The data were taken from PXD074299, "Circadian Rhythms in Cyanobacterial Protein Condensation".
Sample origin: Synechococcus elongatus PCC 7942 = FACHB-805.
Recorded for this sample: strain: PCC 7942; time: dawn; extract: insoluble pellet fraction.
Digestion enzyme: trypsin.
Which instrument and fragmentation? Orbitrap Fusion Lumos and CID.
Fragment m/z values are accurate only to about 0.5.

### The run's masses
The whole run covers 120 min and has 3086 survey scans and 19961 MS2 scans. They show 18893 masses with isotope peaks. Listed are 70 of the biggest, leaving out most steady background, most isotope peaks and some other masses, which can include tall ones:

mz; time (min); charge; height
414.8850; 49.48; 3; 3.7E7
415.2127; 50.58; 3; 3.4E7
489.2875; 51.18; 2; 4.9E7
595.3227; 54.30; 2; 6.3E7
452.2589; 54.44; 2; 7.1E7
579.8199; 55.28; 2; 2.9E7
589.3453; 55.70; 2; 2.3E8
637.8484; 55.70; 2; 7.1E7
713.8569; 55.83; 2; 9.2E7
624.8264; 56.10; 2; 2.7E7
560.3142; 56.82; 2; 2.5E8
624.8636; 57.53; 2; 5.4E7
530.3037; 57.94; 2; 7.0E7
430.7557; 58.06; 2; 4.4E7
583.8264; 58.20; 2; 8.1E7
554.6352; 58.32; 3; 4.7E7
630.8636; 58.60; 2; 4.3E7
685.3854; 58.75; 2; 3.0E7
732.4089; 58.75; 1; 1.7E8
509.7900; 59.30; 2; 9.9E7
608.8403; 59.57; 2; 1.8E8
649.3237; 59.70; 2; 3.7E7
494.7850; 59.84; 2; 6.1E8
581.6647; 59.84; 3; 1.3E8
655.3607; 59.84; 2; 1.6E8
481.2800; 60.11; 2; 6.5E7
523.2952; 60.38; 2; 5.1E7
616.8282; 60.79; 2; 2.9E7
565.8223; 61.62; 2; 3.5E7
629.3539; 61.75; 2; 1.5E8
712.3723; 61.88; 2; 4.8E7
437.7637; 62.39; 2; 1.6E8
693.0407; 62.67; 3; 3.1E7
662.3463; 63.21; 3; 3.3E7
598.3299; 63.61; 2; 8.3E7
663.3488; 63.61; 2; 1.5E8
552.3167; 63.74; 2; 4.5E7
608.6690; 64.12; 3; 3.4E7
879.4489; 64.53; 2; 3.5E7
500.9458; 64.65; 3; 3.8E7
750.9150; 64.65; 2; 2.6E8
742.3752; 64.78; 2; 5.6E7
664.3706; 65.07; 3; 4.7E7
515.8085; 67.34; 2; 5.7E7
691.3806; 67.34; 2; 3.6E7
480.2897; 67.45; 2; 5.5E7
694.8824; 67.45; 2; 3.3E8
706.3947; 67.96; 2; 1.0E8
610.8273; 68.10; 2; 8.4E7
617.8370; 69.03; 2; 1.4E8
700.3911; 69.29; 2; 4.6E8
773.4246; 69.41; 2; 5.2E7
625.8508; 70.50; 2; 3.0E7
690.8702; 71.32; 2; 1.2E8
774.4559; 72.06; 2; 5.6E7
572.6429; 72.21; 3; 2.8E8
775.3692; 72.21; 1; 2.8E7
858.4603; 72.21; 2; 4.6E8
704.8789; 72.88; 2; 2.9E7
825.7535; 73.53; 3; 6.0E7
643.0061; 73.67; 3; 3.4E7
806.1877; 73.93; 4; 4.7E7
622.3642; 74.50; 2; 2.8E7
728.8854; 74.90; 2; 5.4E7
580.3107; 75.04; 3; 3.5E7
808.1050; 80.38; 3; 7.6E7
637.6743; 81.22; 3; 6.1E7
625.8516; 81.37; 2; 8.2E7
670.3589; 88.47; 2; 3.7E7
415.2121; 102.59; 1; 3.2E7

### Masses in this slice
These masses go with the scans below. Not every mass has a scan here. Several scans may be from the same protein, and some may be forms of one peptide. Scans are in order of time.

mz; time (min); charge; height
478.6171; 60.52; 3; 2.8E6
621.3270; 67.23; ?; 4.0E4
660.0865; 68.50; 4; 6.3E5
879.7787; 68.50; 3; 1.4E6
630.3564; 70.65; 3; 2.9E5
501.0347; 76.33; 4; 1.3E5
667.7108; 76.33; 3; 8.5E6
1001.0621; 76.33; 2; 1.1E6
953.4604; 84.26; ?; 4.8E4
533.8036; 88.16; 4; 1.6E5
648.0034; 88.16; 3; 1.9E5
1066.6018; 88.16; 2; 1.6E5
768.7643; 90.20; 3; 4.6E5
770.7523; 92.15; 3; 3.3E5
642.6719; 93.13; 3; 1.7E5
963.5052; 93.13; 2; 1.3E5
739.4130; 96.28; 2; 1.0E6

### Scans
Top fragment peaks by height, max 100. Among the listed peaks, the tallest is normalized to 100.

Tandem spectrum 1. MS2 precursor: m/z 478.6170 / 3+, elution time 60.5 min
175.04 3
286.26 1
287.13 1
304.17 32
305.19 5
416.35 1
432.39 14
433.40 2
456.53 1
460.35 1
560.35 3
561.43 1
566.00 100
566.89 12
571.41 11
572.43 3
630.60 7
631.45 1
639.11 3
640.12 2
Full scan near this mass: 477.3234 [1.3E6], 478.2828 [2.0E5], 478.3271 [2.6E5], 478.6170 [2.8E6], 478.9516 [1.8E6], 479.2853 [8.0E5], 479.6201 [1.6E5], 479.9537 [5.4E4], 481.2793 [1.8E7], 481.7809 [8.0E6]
Sequences that fit:
1. (+229.16)-ILDSK(+229.16)DER: 99%
Assigned peaks:
175.04: y1 +R
304.17: y2 +E
432.39: y5²⁺ +SK(+229.16)D
571.41: b3 +(+229.16)-ILD
566.00: b6²⁺ +SK(+229.16)D
630.60: b7²⁺ +E
572.43: b3 iso1

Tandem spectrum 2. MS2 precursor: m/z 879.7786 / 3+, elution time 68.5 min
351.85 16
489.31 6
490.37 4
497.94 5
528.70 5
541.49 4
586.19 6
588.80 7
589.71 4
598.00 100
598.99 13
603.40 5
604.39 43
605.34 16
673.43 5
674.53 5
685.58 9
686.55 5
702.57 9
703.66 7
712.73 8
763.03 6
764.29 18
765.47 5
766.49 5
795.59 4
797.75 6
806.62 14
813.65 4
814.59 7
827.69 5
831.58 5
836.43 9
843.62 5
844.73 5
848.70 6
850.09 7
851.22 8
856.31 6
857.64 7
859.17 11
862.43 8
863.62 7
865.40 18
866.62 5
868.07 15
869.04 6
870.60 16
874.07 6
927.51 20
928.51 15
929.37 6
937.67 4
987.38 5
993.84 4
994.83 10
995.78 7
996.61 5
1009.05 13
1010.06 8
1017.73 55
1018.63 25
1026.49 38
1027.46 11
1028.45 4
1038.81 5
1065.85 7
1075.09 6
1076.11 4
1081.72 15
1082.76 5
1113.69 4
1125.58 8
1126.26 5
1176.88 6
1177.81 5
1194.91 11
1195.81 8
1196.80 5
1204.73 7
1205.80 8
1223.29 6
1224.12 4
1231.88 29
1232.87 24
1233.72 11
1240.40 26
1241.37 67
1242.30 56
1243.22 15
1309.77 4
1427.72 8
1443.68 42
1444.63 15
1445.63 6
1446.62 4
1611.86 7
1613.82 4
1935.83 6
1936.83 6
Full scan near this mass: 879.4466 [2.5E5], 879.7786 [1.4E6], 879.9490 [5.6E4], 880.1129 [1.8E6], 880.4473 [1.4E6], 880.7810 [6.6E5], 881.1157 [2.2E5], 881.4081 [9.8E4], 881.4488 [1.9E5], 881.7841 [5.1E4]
Sequences that fit:
1. (+229.16)-GTTDC(+57.02)YVSTNDLSYEGLK(+229.16)R: 99%
Assigned peaks:
702.57: y4
351.85: y4²⁺
831.58: y5 +E
994.83: y6 +Y
497.94: y6²⁺
1081.72: y7 +S
541.49: y7²⁺
1194.91: y8 +L
598.00: y8²⁺
1309.77: y9 +D
763.03: y11²⁺ +TN
1611.86: y12 +S
806.62: y12²⁺
937.67: y14²⁺ +YV
1017.73: y15²⁺ +C(+57.02)
1075.09: y16²⁺ +D
1125.58: y17²⁺ +T
489.31: b3 +(+229.16)-GTT
604.39: b4 +D
764.29: b5 +C(+57.02)
927.51: b6 +Y
1026.49: b7 +V
1113.69: b8 +S
1443.68: b11 +TND
1935.83: b15
685.58: y4-NH3
814.59: y5-NH3
605.34: b4 iso1
686.55: y4-NH3 iso1
765.47: b5 iso1
928.51: b6 iso1
995.78: y6 iso1
1027.46: b7 iso1
1082.76: y7 iso1
1195.81: y8 iso1
1444.63: b11 iso1
1936.83: b15 iso1

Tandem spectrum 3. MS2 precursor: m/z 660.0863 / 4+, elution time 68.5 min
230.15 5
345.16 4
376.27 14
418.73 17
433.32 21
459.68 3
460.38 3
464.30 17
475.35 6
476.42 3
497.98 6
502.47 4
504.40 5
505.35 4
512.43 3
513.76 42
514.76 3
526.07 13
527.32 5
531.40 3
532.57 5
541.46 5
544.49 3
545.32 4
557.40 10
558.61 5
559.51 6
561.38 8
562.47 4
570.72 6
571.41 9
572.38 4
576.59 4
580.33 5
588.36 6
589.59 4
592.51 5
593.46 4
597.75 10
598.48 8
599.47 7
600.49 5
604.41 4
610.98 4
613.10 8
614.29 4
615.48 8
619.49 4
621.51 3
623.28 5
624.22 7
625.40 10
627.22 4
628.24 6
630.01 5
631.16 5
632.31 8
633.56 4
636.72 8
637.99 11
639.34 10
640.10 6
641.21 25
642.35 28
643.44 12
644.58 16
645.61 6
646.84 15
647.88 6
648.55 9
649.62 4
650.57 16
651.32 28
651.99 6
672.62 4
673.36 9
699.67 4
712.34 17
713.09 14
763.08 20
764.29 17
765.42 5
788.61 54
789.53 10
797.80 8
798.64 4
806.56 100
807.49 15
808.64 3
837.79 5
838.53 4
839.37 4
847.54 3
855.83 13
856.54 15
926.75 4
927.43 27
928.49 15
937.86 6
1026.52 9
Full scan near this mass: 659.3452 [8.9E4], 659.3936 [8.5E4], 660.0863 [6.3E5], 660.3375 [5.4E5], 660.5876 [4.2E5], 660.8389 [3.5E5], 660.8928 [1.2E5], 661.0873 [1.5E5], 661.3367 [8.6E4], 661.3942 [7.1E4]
Same neutral mass as scan 2, at another charge and at about the same time. Shared peaks include scan 2's b4, b6, b7, y11²⁺ and y12²⁺.
Sequences that fit:
1. (+229.16)-GTTDC(+57.02)YVSTNDLSYEGLK(+229.16)R: 99%
Assigned peaks:
712.34: y10²⁺
763.08: y11²⁺ +T
806.56: y12²⁺ +S
855.83: y13²⁺ +V
604.41: b4
927.43: b6 +C(+57.02)Y
1026.52: b7 +V
513.76: b7²⁺
928.49: b6 iso1

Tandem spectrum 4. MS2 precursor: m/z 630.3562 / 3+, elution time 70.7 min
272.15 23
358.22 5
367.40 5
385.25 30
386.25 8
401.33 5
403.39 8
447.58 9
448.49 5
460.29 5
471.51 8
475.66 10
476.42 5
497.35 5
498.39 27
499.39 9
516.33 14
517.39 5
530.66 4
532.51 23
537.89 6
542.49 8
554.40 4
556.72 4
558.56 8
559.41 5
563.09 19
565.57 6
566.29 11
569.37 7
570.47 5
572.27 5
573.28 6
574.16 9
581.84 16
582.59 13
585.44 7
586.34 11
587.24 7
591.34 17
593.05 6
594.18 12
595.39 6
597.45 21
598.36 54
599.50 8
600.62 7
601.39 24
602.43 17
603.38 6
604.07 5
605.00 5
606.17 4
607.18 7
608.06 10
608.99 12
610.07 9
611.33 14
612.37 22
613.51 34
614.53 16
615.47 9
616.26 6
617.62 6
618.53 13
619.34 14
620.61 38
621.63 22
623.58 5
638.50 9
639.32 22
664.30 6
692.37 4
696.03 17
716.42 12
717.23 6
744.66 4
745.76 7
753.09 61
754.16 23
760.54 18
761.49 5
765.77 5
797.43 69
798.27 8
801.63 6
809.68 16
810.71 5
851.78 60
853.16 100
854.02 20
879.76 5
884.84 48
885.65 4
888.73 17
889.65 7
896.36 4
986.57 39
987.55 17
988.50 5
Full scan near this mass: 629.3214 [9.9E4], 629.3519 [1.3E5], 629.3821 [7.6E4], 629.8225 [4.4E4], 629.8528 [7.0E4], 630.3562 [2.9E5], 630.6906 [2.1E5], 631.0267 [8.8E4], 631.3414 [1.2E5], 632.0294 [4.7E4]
Sequences that fit:
1. IASINDLVISESDRK(+229.16): 99%
Assigned peaks:
581.84: y8²⁺
638.50: y9²⁺ +L
696.03: y10²⁺ +D
753.09: y11²⁺ +N
809.68: y12²⁺ +I
853.16: y13²⁺ +S
888.73: y14²⁺ +A
272.15: b3 +IAS
385.25: b4 +I
716.42: y4-H2O
532.51: y2 or y7²⁺
386.25: b4 iso1
717.23: y4-H2O iso1

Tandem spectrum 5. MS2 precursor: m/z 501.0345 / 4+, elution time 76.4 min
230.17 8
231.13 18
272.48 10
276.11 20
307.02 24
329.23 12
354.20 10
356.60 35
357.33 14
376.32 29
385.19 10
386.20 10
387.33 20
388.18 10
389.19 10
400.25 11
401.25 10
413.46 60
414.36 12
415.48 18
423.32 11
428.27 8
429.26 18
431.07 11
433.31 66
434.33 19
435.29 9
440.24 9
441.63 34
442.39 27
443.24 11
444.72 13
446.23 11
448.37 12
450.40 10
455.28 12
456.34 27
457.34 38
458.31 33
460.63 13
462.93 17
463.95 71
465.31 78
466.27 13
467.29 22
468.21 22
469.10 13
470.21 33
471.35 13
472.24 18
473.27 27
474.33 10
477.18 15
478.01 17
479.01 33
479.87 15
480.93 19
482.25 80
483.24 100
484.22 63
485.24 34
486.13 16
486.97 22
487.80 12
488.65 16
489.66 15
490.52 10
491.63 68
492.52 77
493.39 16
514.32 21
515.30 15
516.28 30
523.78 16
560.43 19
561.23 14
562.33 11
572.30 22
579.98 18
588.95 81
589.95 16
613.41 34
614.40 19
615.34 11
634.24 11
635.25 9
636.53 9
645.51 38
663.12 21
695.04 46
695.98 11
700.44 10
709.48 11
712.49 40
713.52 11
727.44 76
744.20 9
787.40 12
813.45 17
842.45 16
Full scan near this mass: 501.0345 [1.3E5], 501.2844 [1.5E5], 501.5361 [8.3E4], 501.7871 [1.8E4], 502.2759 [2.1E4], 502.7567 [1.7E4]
Sequences that fit:
1. (+229.16)-ANVVVIGAQWGDEGK(+229.16): 99%
Assigned peaks:
376.32: y1 +K(+229.16)
433.31: y2 +G
560.43: y8²⁺
588.95: y9²⁺ +G
645.51: y10²⁺ +I
695.04: y11²⁺ +V
514.32: b3 +(+229.16)-ANV
613.41: b4 +V
712.49: b5 +V
441.63: b7²⁺ +IG
663.12: b11²⁺
813.45: b14²⁺ +DEG
387.33: a2
434.33: y2 iso1
713.52: b5 iso1

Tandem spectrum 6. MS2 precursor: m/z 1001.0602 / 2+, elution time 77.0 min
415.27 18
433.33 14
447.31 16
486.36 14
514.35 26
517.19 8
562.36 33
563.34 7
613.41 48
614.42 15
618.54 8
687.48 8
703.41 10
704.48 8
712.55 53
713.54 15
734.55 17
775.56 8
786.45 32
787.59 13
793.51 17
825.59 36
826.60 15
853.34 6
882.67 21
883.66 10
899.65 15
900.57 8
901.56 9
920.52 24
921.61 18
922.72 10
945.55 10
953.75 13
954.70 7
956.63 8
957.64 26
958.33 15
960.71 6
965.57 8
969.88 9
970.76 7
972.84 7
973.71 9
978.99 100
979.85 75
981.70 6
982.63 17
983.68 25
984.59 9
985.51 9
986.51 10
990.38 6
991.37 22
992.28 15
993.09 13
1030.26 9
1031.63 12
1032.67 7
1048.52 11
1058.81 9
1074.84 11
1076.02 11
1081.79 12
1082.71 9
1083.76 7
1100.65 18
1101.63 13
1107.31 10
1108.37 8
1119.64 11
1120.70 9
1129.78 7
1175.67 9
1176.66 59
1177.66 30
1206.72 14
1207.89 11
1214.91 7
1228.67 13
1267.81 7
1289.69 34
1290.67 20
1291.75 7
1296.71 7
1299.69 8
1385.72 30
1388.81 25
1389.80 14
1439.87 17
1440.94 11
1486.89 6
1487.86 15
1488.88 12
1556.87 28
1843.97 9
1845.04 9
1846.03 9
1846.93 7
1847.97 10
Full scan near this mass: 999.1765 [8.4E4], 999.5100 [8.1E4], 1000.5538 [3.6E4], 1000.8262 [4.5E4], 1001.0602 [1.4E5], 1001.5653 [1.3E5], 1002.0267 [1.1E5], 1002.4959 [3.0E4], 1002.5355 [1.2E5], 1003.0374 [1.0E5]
Same neutral mass as scan 5, in a different charge state. The peaks in common include that scan's b3, b4, b5 and y2.
Sequences that fit:
1. (+229.16)-ANVVVIGAQWGDEGK(+229.16): 99%
Assigned peaks:
433.33: y2 +GK(+229.16)
562.36: y3 +E
734.55: y5 +GD
920.52: y6 +W
1048.52: y7 +Q
1119.64: y8 +A
1176.66: y9 +G
1289.69: y10 +I
1388.81: y11 +V
1487.86: y12 +V
415.27: b2 +(+229.16)-AN
514.35: b3 +V
613.41: b4 +V
712.55: b5 +V
825.59: b6 +I
882.67: b7 +G
953.75: b8 +A
1081.79: b9 +Q
1267.81: b10 +W
1439.87: b12 +GD
486.36: a3
563.34: y3 iso1
614.42: b4 iso1
713.54: b5 iso1
826.60: b6 iso1
883.66: b7 iso1
921.61: y6 iso1
954.70: b8 iso1
1082.71: b9 iso1
1120.70: y8 iso1
1177.66: y9 iso1
1290.67: y10 iso1
1389.80: y11 iso1
1440.94: b12 iso1
1488.88: y12 iso1

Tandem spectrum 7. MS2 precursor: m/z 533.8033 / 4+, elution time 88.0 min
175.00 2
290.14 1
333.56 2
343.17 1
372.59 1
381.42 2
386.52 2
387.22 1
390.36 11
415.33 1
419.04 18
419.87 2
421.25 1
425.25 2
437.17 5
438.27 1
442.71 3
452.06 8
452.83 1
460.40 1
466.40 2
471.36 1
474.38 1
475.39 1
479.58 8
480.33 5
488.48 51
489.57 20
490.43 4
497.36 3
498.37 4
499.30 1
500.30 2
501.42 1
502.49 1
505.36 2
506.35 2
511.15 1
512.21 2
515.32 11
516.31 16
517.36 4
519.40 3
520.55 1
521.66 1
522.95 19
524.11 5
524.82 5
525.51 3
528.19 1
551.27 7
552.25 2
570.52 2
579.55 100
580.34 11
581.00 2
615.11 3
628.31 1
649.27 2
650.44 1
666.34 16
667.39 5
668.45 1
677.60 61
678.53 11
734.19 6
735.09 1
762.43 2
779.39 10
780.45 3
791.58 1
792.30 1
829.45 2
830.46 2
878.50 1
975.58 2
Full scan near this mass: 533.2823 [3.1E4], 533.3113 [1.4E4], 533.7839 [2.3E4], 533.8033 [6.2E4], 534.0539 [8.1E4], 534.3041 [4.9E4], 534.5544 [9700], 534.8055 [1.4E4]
Sequences that fit:
1. (+229.16)-RTTITELLPVIDNFDR: 99%
Assigned peaks:
437.17: y3 +FDR
551.27: y4 +N
666.34: y5 +D
779.39: y6 +I
390.36: y6²⁺
975.58: y8 +PV
488.48: y8²⁺
522.95: b7²⁺
579.55: b8²⁺ +L
677.60: b10²⁺ +PV
734.19: b11²⁺ +I
438.27: y3 iso1
552.25: y4 iso1
667.39: y5 iso1
780.45: y6 iso1

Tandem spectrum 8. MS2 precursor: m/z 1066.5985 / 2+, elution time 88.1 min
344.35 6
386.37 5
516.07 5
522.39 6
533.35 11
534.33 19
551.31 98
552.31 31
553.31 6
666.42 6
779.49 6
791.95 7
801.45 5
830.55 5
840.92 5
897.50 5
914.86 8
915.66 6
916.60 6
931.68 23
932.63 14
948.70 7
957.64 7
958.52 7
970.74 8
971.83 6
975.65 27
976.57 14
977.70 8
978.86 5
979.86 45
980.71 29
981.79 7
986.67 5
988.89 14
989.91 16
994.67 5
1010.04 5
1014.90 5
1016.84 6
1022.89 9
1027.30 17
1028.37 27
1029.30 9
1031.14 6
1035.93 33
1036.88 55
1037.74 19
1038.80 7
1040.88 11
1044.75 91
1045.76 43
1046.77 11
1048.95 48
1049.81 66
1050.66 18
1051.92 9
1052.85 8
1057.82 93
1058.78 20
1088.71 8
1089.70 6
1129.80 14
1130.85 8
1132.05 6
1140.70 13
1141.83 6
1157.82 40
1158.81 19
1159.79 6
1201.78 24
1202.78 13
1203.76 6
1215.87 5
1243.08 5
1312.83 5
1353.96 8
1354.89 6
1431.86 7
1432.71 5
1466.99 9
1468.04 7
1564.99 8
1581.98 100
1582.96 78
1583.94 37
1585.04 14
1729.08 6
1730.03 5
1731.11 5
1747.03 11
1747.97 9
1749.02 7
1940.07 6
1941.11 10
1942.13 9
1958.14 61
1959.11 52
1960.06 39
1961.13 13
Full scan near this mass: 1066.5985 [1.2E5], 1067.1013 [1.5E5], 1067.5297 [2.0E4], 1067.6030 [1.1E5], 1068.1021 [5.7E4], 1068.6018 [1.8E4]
The same neutral mass as scan 7, at another charge and at about the same time. Recurring here: scan 7's y4, y5, y6 and y8.
Sequences that fit:
1. (+229.16)-RTTITELLPVIDNFDR: 99%
Assigned peaks:
551.31: y4
666.42: y5 +D
779.49: y6 +I
975.65: y8 +PV
1088.71: y9 +L
1201.78: y10 +L
1431.86: y12 +TE
1747.03: y15 +TTI
386.37: b1 +(+229.16)-R
931.68: b6
1044.75: b7 +L
1157.82: b8 +L
1353.96: b10 +PV
1466.99: b11 +I
1581.98: b12 +D
1958.14: b15 +NFD
979.86: b15²⁺
533.35: y4-H2O
534.33: y4-NH3
957.64: y8-H2O
1312.83: y11-H2O
1729.08: y15-H2O
1140.70: b8-NH3
1564.99: b12-NH3
1940.07: b15-H2O
1941.11: b15-NH3
1016.84: a7
1129.80: a8
1057.82: p-H2O²⁺
552.31: y4 iso1
932.63: b6 iso1
976.57: y8 iso1
1045.76: b7 iso1
1089.70: y9 iso1
1141.83: b8-NH3 iso1
1158.81: b8 iso1
1202.78: y10 iso1
1354.89: b10 iso1
1432.71: y12 iso1
1468.04: b11 iso1
1582.96: b12 iso1
1747.97: y15 iso1
1942.13: b15-NH3 iso1
1959.11: b15 iso1

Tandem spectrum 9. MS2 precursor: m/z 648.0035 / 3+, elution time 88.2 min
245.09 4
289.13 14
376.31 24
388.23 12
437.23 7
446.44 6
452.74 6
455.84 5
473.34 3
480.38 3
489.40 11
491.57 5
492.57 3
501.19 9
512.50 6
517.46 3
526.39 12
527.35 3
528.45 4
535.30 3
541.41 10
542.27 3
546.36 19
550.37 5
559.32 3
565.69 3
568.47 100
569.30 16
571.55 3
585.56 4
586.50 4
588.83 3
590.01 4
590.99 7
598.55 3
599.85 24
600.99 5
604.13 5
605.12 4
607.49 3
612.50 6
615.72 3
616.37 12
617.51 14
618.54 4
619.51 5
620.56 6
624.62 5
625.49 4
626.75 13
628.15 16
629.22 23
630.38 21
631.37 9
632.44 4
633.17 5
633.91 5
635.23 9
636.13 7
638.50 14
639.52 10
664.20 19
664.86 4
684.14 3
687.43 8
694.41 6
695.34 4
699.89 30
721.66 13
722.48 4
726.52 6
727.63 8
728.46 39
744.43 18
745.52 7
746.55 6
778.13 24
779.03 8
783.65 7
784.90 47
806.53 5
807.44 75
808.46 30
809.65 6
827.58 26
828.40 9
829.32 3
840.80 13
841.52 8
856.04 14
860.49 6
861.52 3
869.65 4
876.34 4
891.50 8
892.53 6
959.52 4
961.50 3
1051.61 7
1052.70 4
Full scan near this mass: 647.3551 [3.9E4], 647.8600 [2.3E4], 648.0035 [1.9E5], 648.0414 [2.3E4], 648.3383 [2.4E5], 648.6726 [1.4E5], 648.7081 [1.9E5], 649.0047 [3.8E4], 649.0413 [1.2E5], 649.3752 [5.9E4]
Sequences that fit:
1. (+229.16)-TTFDLPM(+15.99)FGADLVGGR: 99%
Assigned peaks:
289.13: y3 +GGR
388.23: y4 +V
501.19: y5 +L
616.37: y6 +D
687.43: y7 +A
744.43: y8 +G
891.50: y9 +F
568.47: y11²⁺ +PM(+15.99)
694.41: b4
807.44: b5 +L
1051.61: b7 +PM(+15.99)
599.85: b8²⁺ +F
664.20: b10²⁺ +GA
721.66: b11²⁺ +D
778.13: b12²⁺ +L
827.58: b13²⁺ +V
856.04: b14²⁺ +G
745.52: y8 iso1
808.46: b5 iso1
892.53: y9 iso1
1052.70: b7 iso1

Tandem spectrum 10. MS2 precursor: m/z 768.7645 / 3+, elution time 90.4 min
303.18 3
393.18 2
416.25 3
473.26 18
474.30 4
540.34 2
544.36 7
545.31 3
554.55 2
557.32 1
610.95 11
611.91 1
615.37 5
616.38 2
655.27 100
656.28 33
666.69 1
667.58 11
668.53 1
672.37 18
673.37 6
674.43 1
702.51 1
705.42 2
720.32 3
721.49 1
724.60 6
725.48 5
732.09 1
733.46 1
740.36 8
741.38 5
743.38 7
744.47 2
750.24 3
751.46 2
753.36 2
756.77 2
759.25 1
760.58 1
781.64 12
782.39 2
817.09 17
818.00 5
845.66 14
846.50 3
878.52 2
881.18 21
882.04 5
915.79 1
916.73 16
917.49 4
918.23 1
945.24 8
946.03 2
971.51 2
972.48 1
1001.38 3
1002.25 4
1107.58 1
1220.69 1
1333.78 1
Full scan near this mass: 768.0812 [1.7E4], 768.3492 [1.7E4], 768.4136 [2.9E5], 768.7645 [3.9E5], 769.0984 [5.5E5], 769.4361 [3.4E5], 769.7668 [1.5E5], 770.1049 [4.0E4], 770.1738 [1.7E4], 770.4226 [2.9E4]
Sequences that fit:
1. (+229.16)-VDYLGTTQLIDLAGAAGIQR: 99%
Assigned peaks:
303.18: y2 +QR
473.26: y4 +GI
544.36: y5 +A
615.37: y6 +A
672.37: y7 +G
743.38: y8 +A
971.51: y10 +DL
720.32: b4
878.52: b6 +GT
1107.58: b8 +TQ
1220.69: b9 +L
610.95: b9²⁺
1333.78: b10 +I
667.58: b10²⁺
781.64: b12²⁺ +DL
817.09: b13²⁺ +A
845.66: b14²⁺ +G
881.18: b15²⁺ +A
916.73: b16²⁺ +A
945.24: b17²⁺ +G
655.27: y7-NH3 or y13-NH3²⁺
474.30: y4 iso1
545.31: y5 iso1
616.38: y6 iso1
673.37: y7 iso1
721.49: b4 iso1
744.47: y8 iso1
972.48: y10 iso1

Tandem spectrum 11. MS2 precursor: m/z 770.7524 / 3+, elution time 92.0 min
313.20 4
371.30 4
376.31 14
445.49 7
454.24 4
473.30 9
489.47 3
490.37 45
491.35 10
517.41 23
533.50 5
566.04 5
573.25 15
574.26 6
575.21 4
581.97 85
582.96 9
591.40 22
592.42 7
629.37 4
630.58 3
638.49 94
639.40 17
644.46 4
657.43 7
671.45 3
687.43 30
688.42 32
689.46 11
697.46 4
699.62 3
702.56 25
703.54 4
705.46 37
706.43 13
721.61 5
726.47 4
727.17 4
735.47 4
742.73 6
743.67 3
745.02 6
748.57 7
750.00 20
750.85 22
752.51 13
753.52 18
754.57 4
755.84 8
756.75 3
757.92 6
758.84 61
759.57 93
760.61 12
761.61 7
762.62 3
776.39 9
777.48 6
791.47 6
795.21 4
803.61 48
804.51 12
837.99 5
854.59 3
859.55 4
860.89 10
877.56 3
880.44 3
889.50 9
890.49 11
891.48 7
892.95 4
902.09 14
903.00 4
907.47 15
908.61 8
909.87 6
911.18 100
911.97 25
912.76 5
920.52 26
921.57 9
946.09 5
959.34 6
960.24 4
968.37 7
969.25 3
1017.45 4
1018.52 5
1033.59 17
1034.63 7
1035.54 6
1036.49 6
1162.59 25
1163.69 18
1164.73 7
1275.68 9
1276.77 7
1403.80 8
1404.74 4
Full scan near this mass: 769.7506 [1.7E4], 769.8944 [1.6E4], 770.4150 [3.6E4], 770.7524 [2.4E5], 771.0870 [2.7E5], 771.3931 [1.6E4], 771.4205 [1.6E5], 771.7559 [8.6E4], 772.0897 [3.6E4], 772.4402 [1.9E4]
Sequences that fit:
1. (+229.16)-VLSDFELELQMANTNK(+229.16): 99%
Assigned peaks:
376.31: y1 +K(+229.16)
490.37: y2 +N
591.40: y3 +T
705.46: y4 +N
776.39: y5 +A
907.47: y6 +M
454.24: y6²⁺
644.46: b4
791.47: b5 +F
920.52: b6 +E
1033.59: b7 +L
517.41: b7²⁺
1162.59: b8 +E
581.97: b8²⁺
1275.68: b9 +L
638.49: b9²⁺
1403.80: b10 +Q
702.56: b10²⁺
803.61: b12²⁺ +MA
860.89: b13²⁺ +N
911.18: b14²⁺ +T
473.30: y2-NH3
688.42: y4-NH3
889.50: y6-H2O
890.49: y6-NH3
1018.52: y7-NH3
758.84: b11-H2O²⁺
902.09: b14-H2O²⁺
491.35: y2 iso1
592.42: y3 iso1
689.46: y4-NH3 iso1
706.43: y4 iso1
777.48: y5 iso1
908.61: y6 iso1
921.57: b6 iso1
1034.63: b7 iso1
1163.69: b8 iso1
1276.77: b9 iso1
1404.74: b10 iso1

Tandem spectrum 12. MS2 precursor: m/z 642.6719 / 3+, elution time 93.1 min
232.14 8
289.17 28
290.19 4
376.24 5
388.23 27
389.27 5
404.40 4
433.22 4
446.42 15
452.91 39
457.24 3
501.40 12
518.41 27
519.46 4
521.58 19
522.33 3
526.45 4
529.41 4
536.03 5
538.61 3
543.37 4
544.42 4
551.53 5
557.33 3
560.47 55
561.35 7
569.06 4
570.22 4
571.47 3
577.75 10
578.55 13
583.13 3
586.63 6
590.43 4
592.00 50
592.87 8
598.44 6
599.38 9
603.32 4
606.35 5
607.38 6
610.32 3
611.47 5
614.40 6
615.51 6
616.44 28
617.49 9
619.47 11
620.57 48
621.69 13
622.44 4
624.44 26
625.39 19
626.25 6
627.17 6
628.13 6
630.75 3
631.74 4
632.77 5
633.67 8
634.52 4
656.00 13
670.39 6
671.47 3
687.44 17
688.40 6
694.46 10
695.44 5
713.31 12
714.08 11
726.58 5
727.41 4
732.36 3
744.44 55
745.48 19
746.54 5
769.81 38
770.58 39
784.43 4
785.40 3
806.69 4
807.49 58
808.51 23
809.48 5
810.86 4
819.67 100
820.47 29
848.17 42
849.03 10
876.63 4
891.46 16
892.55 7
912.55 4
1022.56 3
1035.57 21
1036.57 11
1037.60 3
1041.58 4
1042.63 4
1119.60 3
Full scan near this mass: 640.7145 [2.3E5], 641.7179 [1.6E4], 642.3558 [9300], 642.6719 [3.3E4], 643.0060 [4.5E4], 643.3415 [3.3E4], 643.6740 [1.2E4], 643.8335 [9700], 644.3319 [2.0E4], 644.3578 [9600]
Against scan 9, the neutral mass is about 15.99 Da lighter. Recurring here: that scan's b5, y3, y4, y5, y6, y7, y8 and y9. Shifted by that mass, divided by the ion's charge: scan 9's b7 to 1035.57, b8²⁺ to 592.00, b10²⁺ to 656.00, b11²⁺ to 713.31, b12²⁺ to 769.81.
Sequences that fit:
1. (+229.16)-TTFDLPMFGADLVGGR: 99%
Assigned peaks:
232.14: y2 +GR
289.17: y3 +G
388.23: y4 +V
501.40: y5 +L
616.44: y6 +D
687.44: y7 +A
744.44: y8 +G
891.46: y9 +F
446.42: y9²⁺
1022.56: y10 +M
1119.60: y11 +P
560.47: y11²⁺
694.46: b4
807.49: b5 +L
452.91: b6²⁺ +P
1035.57: b7 +M
518.41: b7²⁺
592.00: b8²⁺ +F
620.57: b9²⁺ +G
656.00: b10²⁺ +A
713.31: b11²⁺ +D
769.81: b12²⁺ +L
819.67: b13²⁺ +V
848.17: b14²⁺ +G
599.38: y6-NH3
670.39: y7-NH3
389.27: y4 iso1
617.49: y6 iso1
671.47: y7-NH3 iso1
688.40: y7 iso1
695.44: b4 iso1
745.48: y8 iso1
808.51: b5 iso1
892.55: y9 iso1
1036.57: b7 iso1

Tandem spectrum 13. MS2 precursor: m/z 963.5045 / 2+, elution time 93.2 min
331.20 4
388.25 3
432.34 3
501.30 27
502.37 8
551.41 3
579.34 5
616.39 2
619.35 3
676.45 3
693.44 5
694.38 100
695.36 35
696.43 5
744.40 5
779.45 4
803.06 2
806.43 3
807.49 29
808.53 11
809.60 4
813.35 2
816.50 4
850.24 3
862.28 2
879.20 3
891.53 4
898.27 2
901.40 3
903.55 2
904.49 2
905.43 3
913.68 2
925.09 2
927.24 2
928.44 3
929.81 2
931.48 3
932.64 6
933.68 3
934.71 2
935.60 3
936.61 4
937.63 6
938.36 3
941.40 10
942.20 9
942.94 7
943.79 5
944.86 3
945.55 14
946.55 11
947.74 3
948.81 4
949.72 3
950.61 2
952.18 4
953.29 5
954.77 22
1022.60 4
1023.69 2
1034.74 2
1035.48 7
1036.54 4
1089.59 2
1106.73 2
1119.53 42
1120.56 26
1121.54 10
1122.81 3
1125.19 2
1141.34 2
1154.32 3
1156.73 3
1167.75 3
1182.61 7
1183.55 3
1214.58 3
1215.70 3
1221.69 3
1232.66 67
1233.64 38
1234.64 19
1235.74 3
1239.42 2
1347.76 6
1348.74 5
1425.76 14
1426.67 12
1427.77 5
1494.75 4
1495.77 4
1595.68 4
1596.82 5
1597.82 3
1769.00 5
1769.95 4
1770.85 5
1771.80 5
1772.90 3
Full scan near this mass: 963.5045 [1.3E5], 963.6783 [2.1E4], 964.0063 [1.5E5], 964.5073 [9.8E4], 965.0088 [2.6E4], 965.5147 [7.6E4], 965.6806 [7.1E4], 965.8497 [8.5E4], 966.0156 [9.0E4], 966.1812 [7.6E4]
Same neutral mass as scan 12, at another charge and at about the same time. Recurring here: scan 12's b7, y4, y5, y6, y8, y9, y10 and y11.
Sequences that fit:
1. (+229.16)-TTFDLPMFGADLVGGR: 99%
Assigned peaks:
388.25: y4
501.30: y5 +L
616.39: y6 +D
744.40: y8 +GA
891.53: y9 +F
1022.60: y10 +M
1119.53: y11 +P
1232.66: y12 +L
1347.76: y13 +D
1494.75: y14 +F
331.20: b1 +(+229.16)-T
432.34: b2 +T
579.34: b3 +F
694.38: b4 +D
807.49: b5 +L
904.49: b6 +P
1035.48: b7 +M
1182.61: b8 +F
1425.76: b11 +GAD
1214.58: y12-H2O
1215.70: y12-NH3
676.45: b4-H2O
1221.69: b9-H2O
779.45: a5
954.77: p-H2O²⁺
502.37: y5 iso1
695.36: b4 iso1
808.53: b5 iso1
1023.69: y10 iso1
1036.54: b7 iso1
1120.56: y11 iso1
1183.55: b8 iso1
1233.64: y12 iso1
1348.74: y13 iso1
1426.67: b11 iso1
1495.77: y14 iso1

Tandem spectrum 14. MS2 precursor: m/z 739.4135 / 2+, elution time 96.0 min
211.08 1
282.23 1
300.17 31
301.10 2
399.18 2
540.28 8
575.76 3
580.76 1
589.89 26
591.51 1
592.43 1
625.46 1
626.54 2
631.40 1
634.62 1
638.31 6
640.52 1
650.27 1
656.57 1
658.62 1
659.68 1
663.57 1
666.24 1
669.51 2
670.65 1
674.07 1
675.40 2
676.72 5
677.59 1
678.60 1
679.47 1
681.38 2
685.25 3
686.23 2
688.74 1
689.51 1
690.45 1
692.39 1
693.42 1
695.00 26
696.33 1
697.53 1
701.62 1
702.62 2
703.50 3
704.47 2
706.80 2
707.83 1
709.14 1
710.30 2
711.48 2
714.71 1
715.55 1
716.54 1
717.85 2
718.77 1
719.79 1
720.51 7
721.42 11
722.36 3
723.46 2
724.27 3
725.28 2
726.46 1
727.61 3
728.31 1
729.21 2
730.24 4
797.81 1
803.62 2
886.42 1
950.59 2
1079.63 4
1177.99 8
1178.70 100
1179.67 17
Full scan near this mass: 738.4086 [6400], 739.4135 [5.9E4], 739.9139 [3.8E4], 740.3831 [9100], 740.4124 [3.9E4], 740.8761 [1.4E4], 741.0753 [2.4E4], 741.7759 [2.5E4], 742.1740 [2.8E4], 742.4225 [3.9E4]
Sequences that fit:
1. (+229.16)-FLAELM(+15.99)EVPIA: 99%
Assigned peaks:
300.17: y3 +PIA
803.62: b5
950.59: b6 +M(+15.99)
1079.63: b7 +E
1178.70: b8 +V
1179.67: b8 iso1

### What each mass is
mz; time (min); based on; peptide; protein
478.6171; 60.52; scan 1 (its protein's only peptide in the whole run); (+229.16)-ILDSK(+229.16)DER; hisS (rests on one peptide)
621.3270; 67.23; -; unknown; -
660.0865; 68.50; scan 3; (+229.16)-GTTDC(+57.02)YVSTNDLSYEGLK(+229.16)R; Uncharacterized protein (Q31P62)
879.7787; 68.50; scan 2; (+229.16)-GTTDC(+57.02)YVSTNDLSYEGLK(+229.16)R; Uncharacterized protein (Q31P62)
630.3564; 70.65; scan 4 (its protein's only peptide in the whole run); IASINDLVISESDRK(+229.16); Uncharacterized protein (Q31PF0) (rests on one peptide)
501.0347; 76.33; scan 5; (+229.16)-ANVVVIGAQWGDEGK(+229.16); purA
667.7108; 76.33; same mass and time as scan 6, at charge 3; (+229.16)-ANVVVIGAQWGDEGK(+229.16); purA
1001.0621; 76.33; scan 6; (+229.16)-ANVVVIGAQWGDEGK(+229.16); purA
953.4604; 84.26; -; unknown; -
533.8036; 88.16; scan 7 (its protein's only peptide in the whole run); (+229.16)-RTTITELLPVIDNFDR; grpE (rests on one peptide)
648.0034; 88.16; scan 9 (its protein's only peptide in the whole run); (+229.16)-TTFDLPM(+15.99)FGADLVGGR; pcyA (rests on one peptide)
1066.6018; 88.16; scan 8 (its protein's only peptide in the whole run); (+229.16)-RTTITELLPVIDNFDR; grpE (rests on one peptide)
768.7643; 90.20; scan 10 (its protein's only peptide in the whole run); (+229.16)-VDYLGTTQLIDLAGAAGIQR; Nucleoside-diphosphate-sugar epimerases-like (Q31QY6) (rests on one peptide)
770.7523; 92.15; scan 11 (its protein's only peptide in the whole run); (+229.16)-VLSDFELELQMANTNK(+229.16); coaD (rests on one peptide)
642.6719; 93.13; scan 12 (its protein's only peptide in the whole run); (+229.16)-TTFDLPMFGADLVGGR; pcyA (rests on one peptide)
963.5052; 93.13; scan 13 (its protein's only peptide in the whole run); (+229.16)-TTFDLPMFGADLVGGR; pcyA (rests on one peptide)
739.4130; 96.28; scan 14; (+229.16)-FLAELM(+15.99)EVPIA; purA

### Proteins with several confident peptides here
- Scans 5, 6 and 14: 2 peptides of Adenylosuccinate synthetase (purA, Q31KI0). These scans cover residues 2-16 and 399-409 of its 444 residues.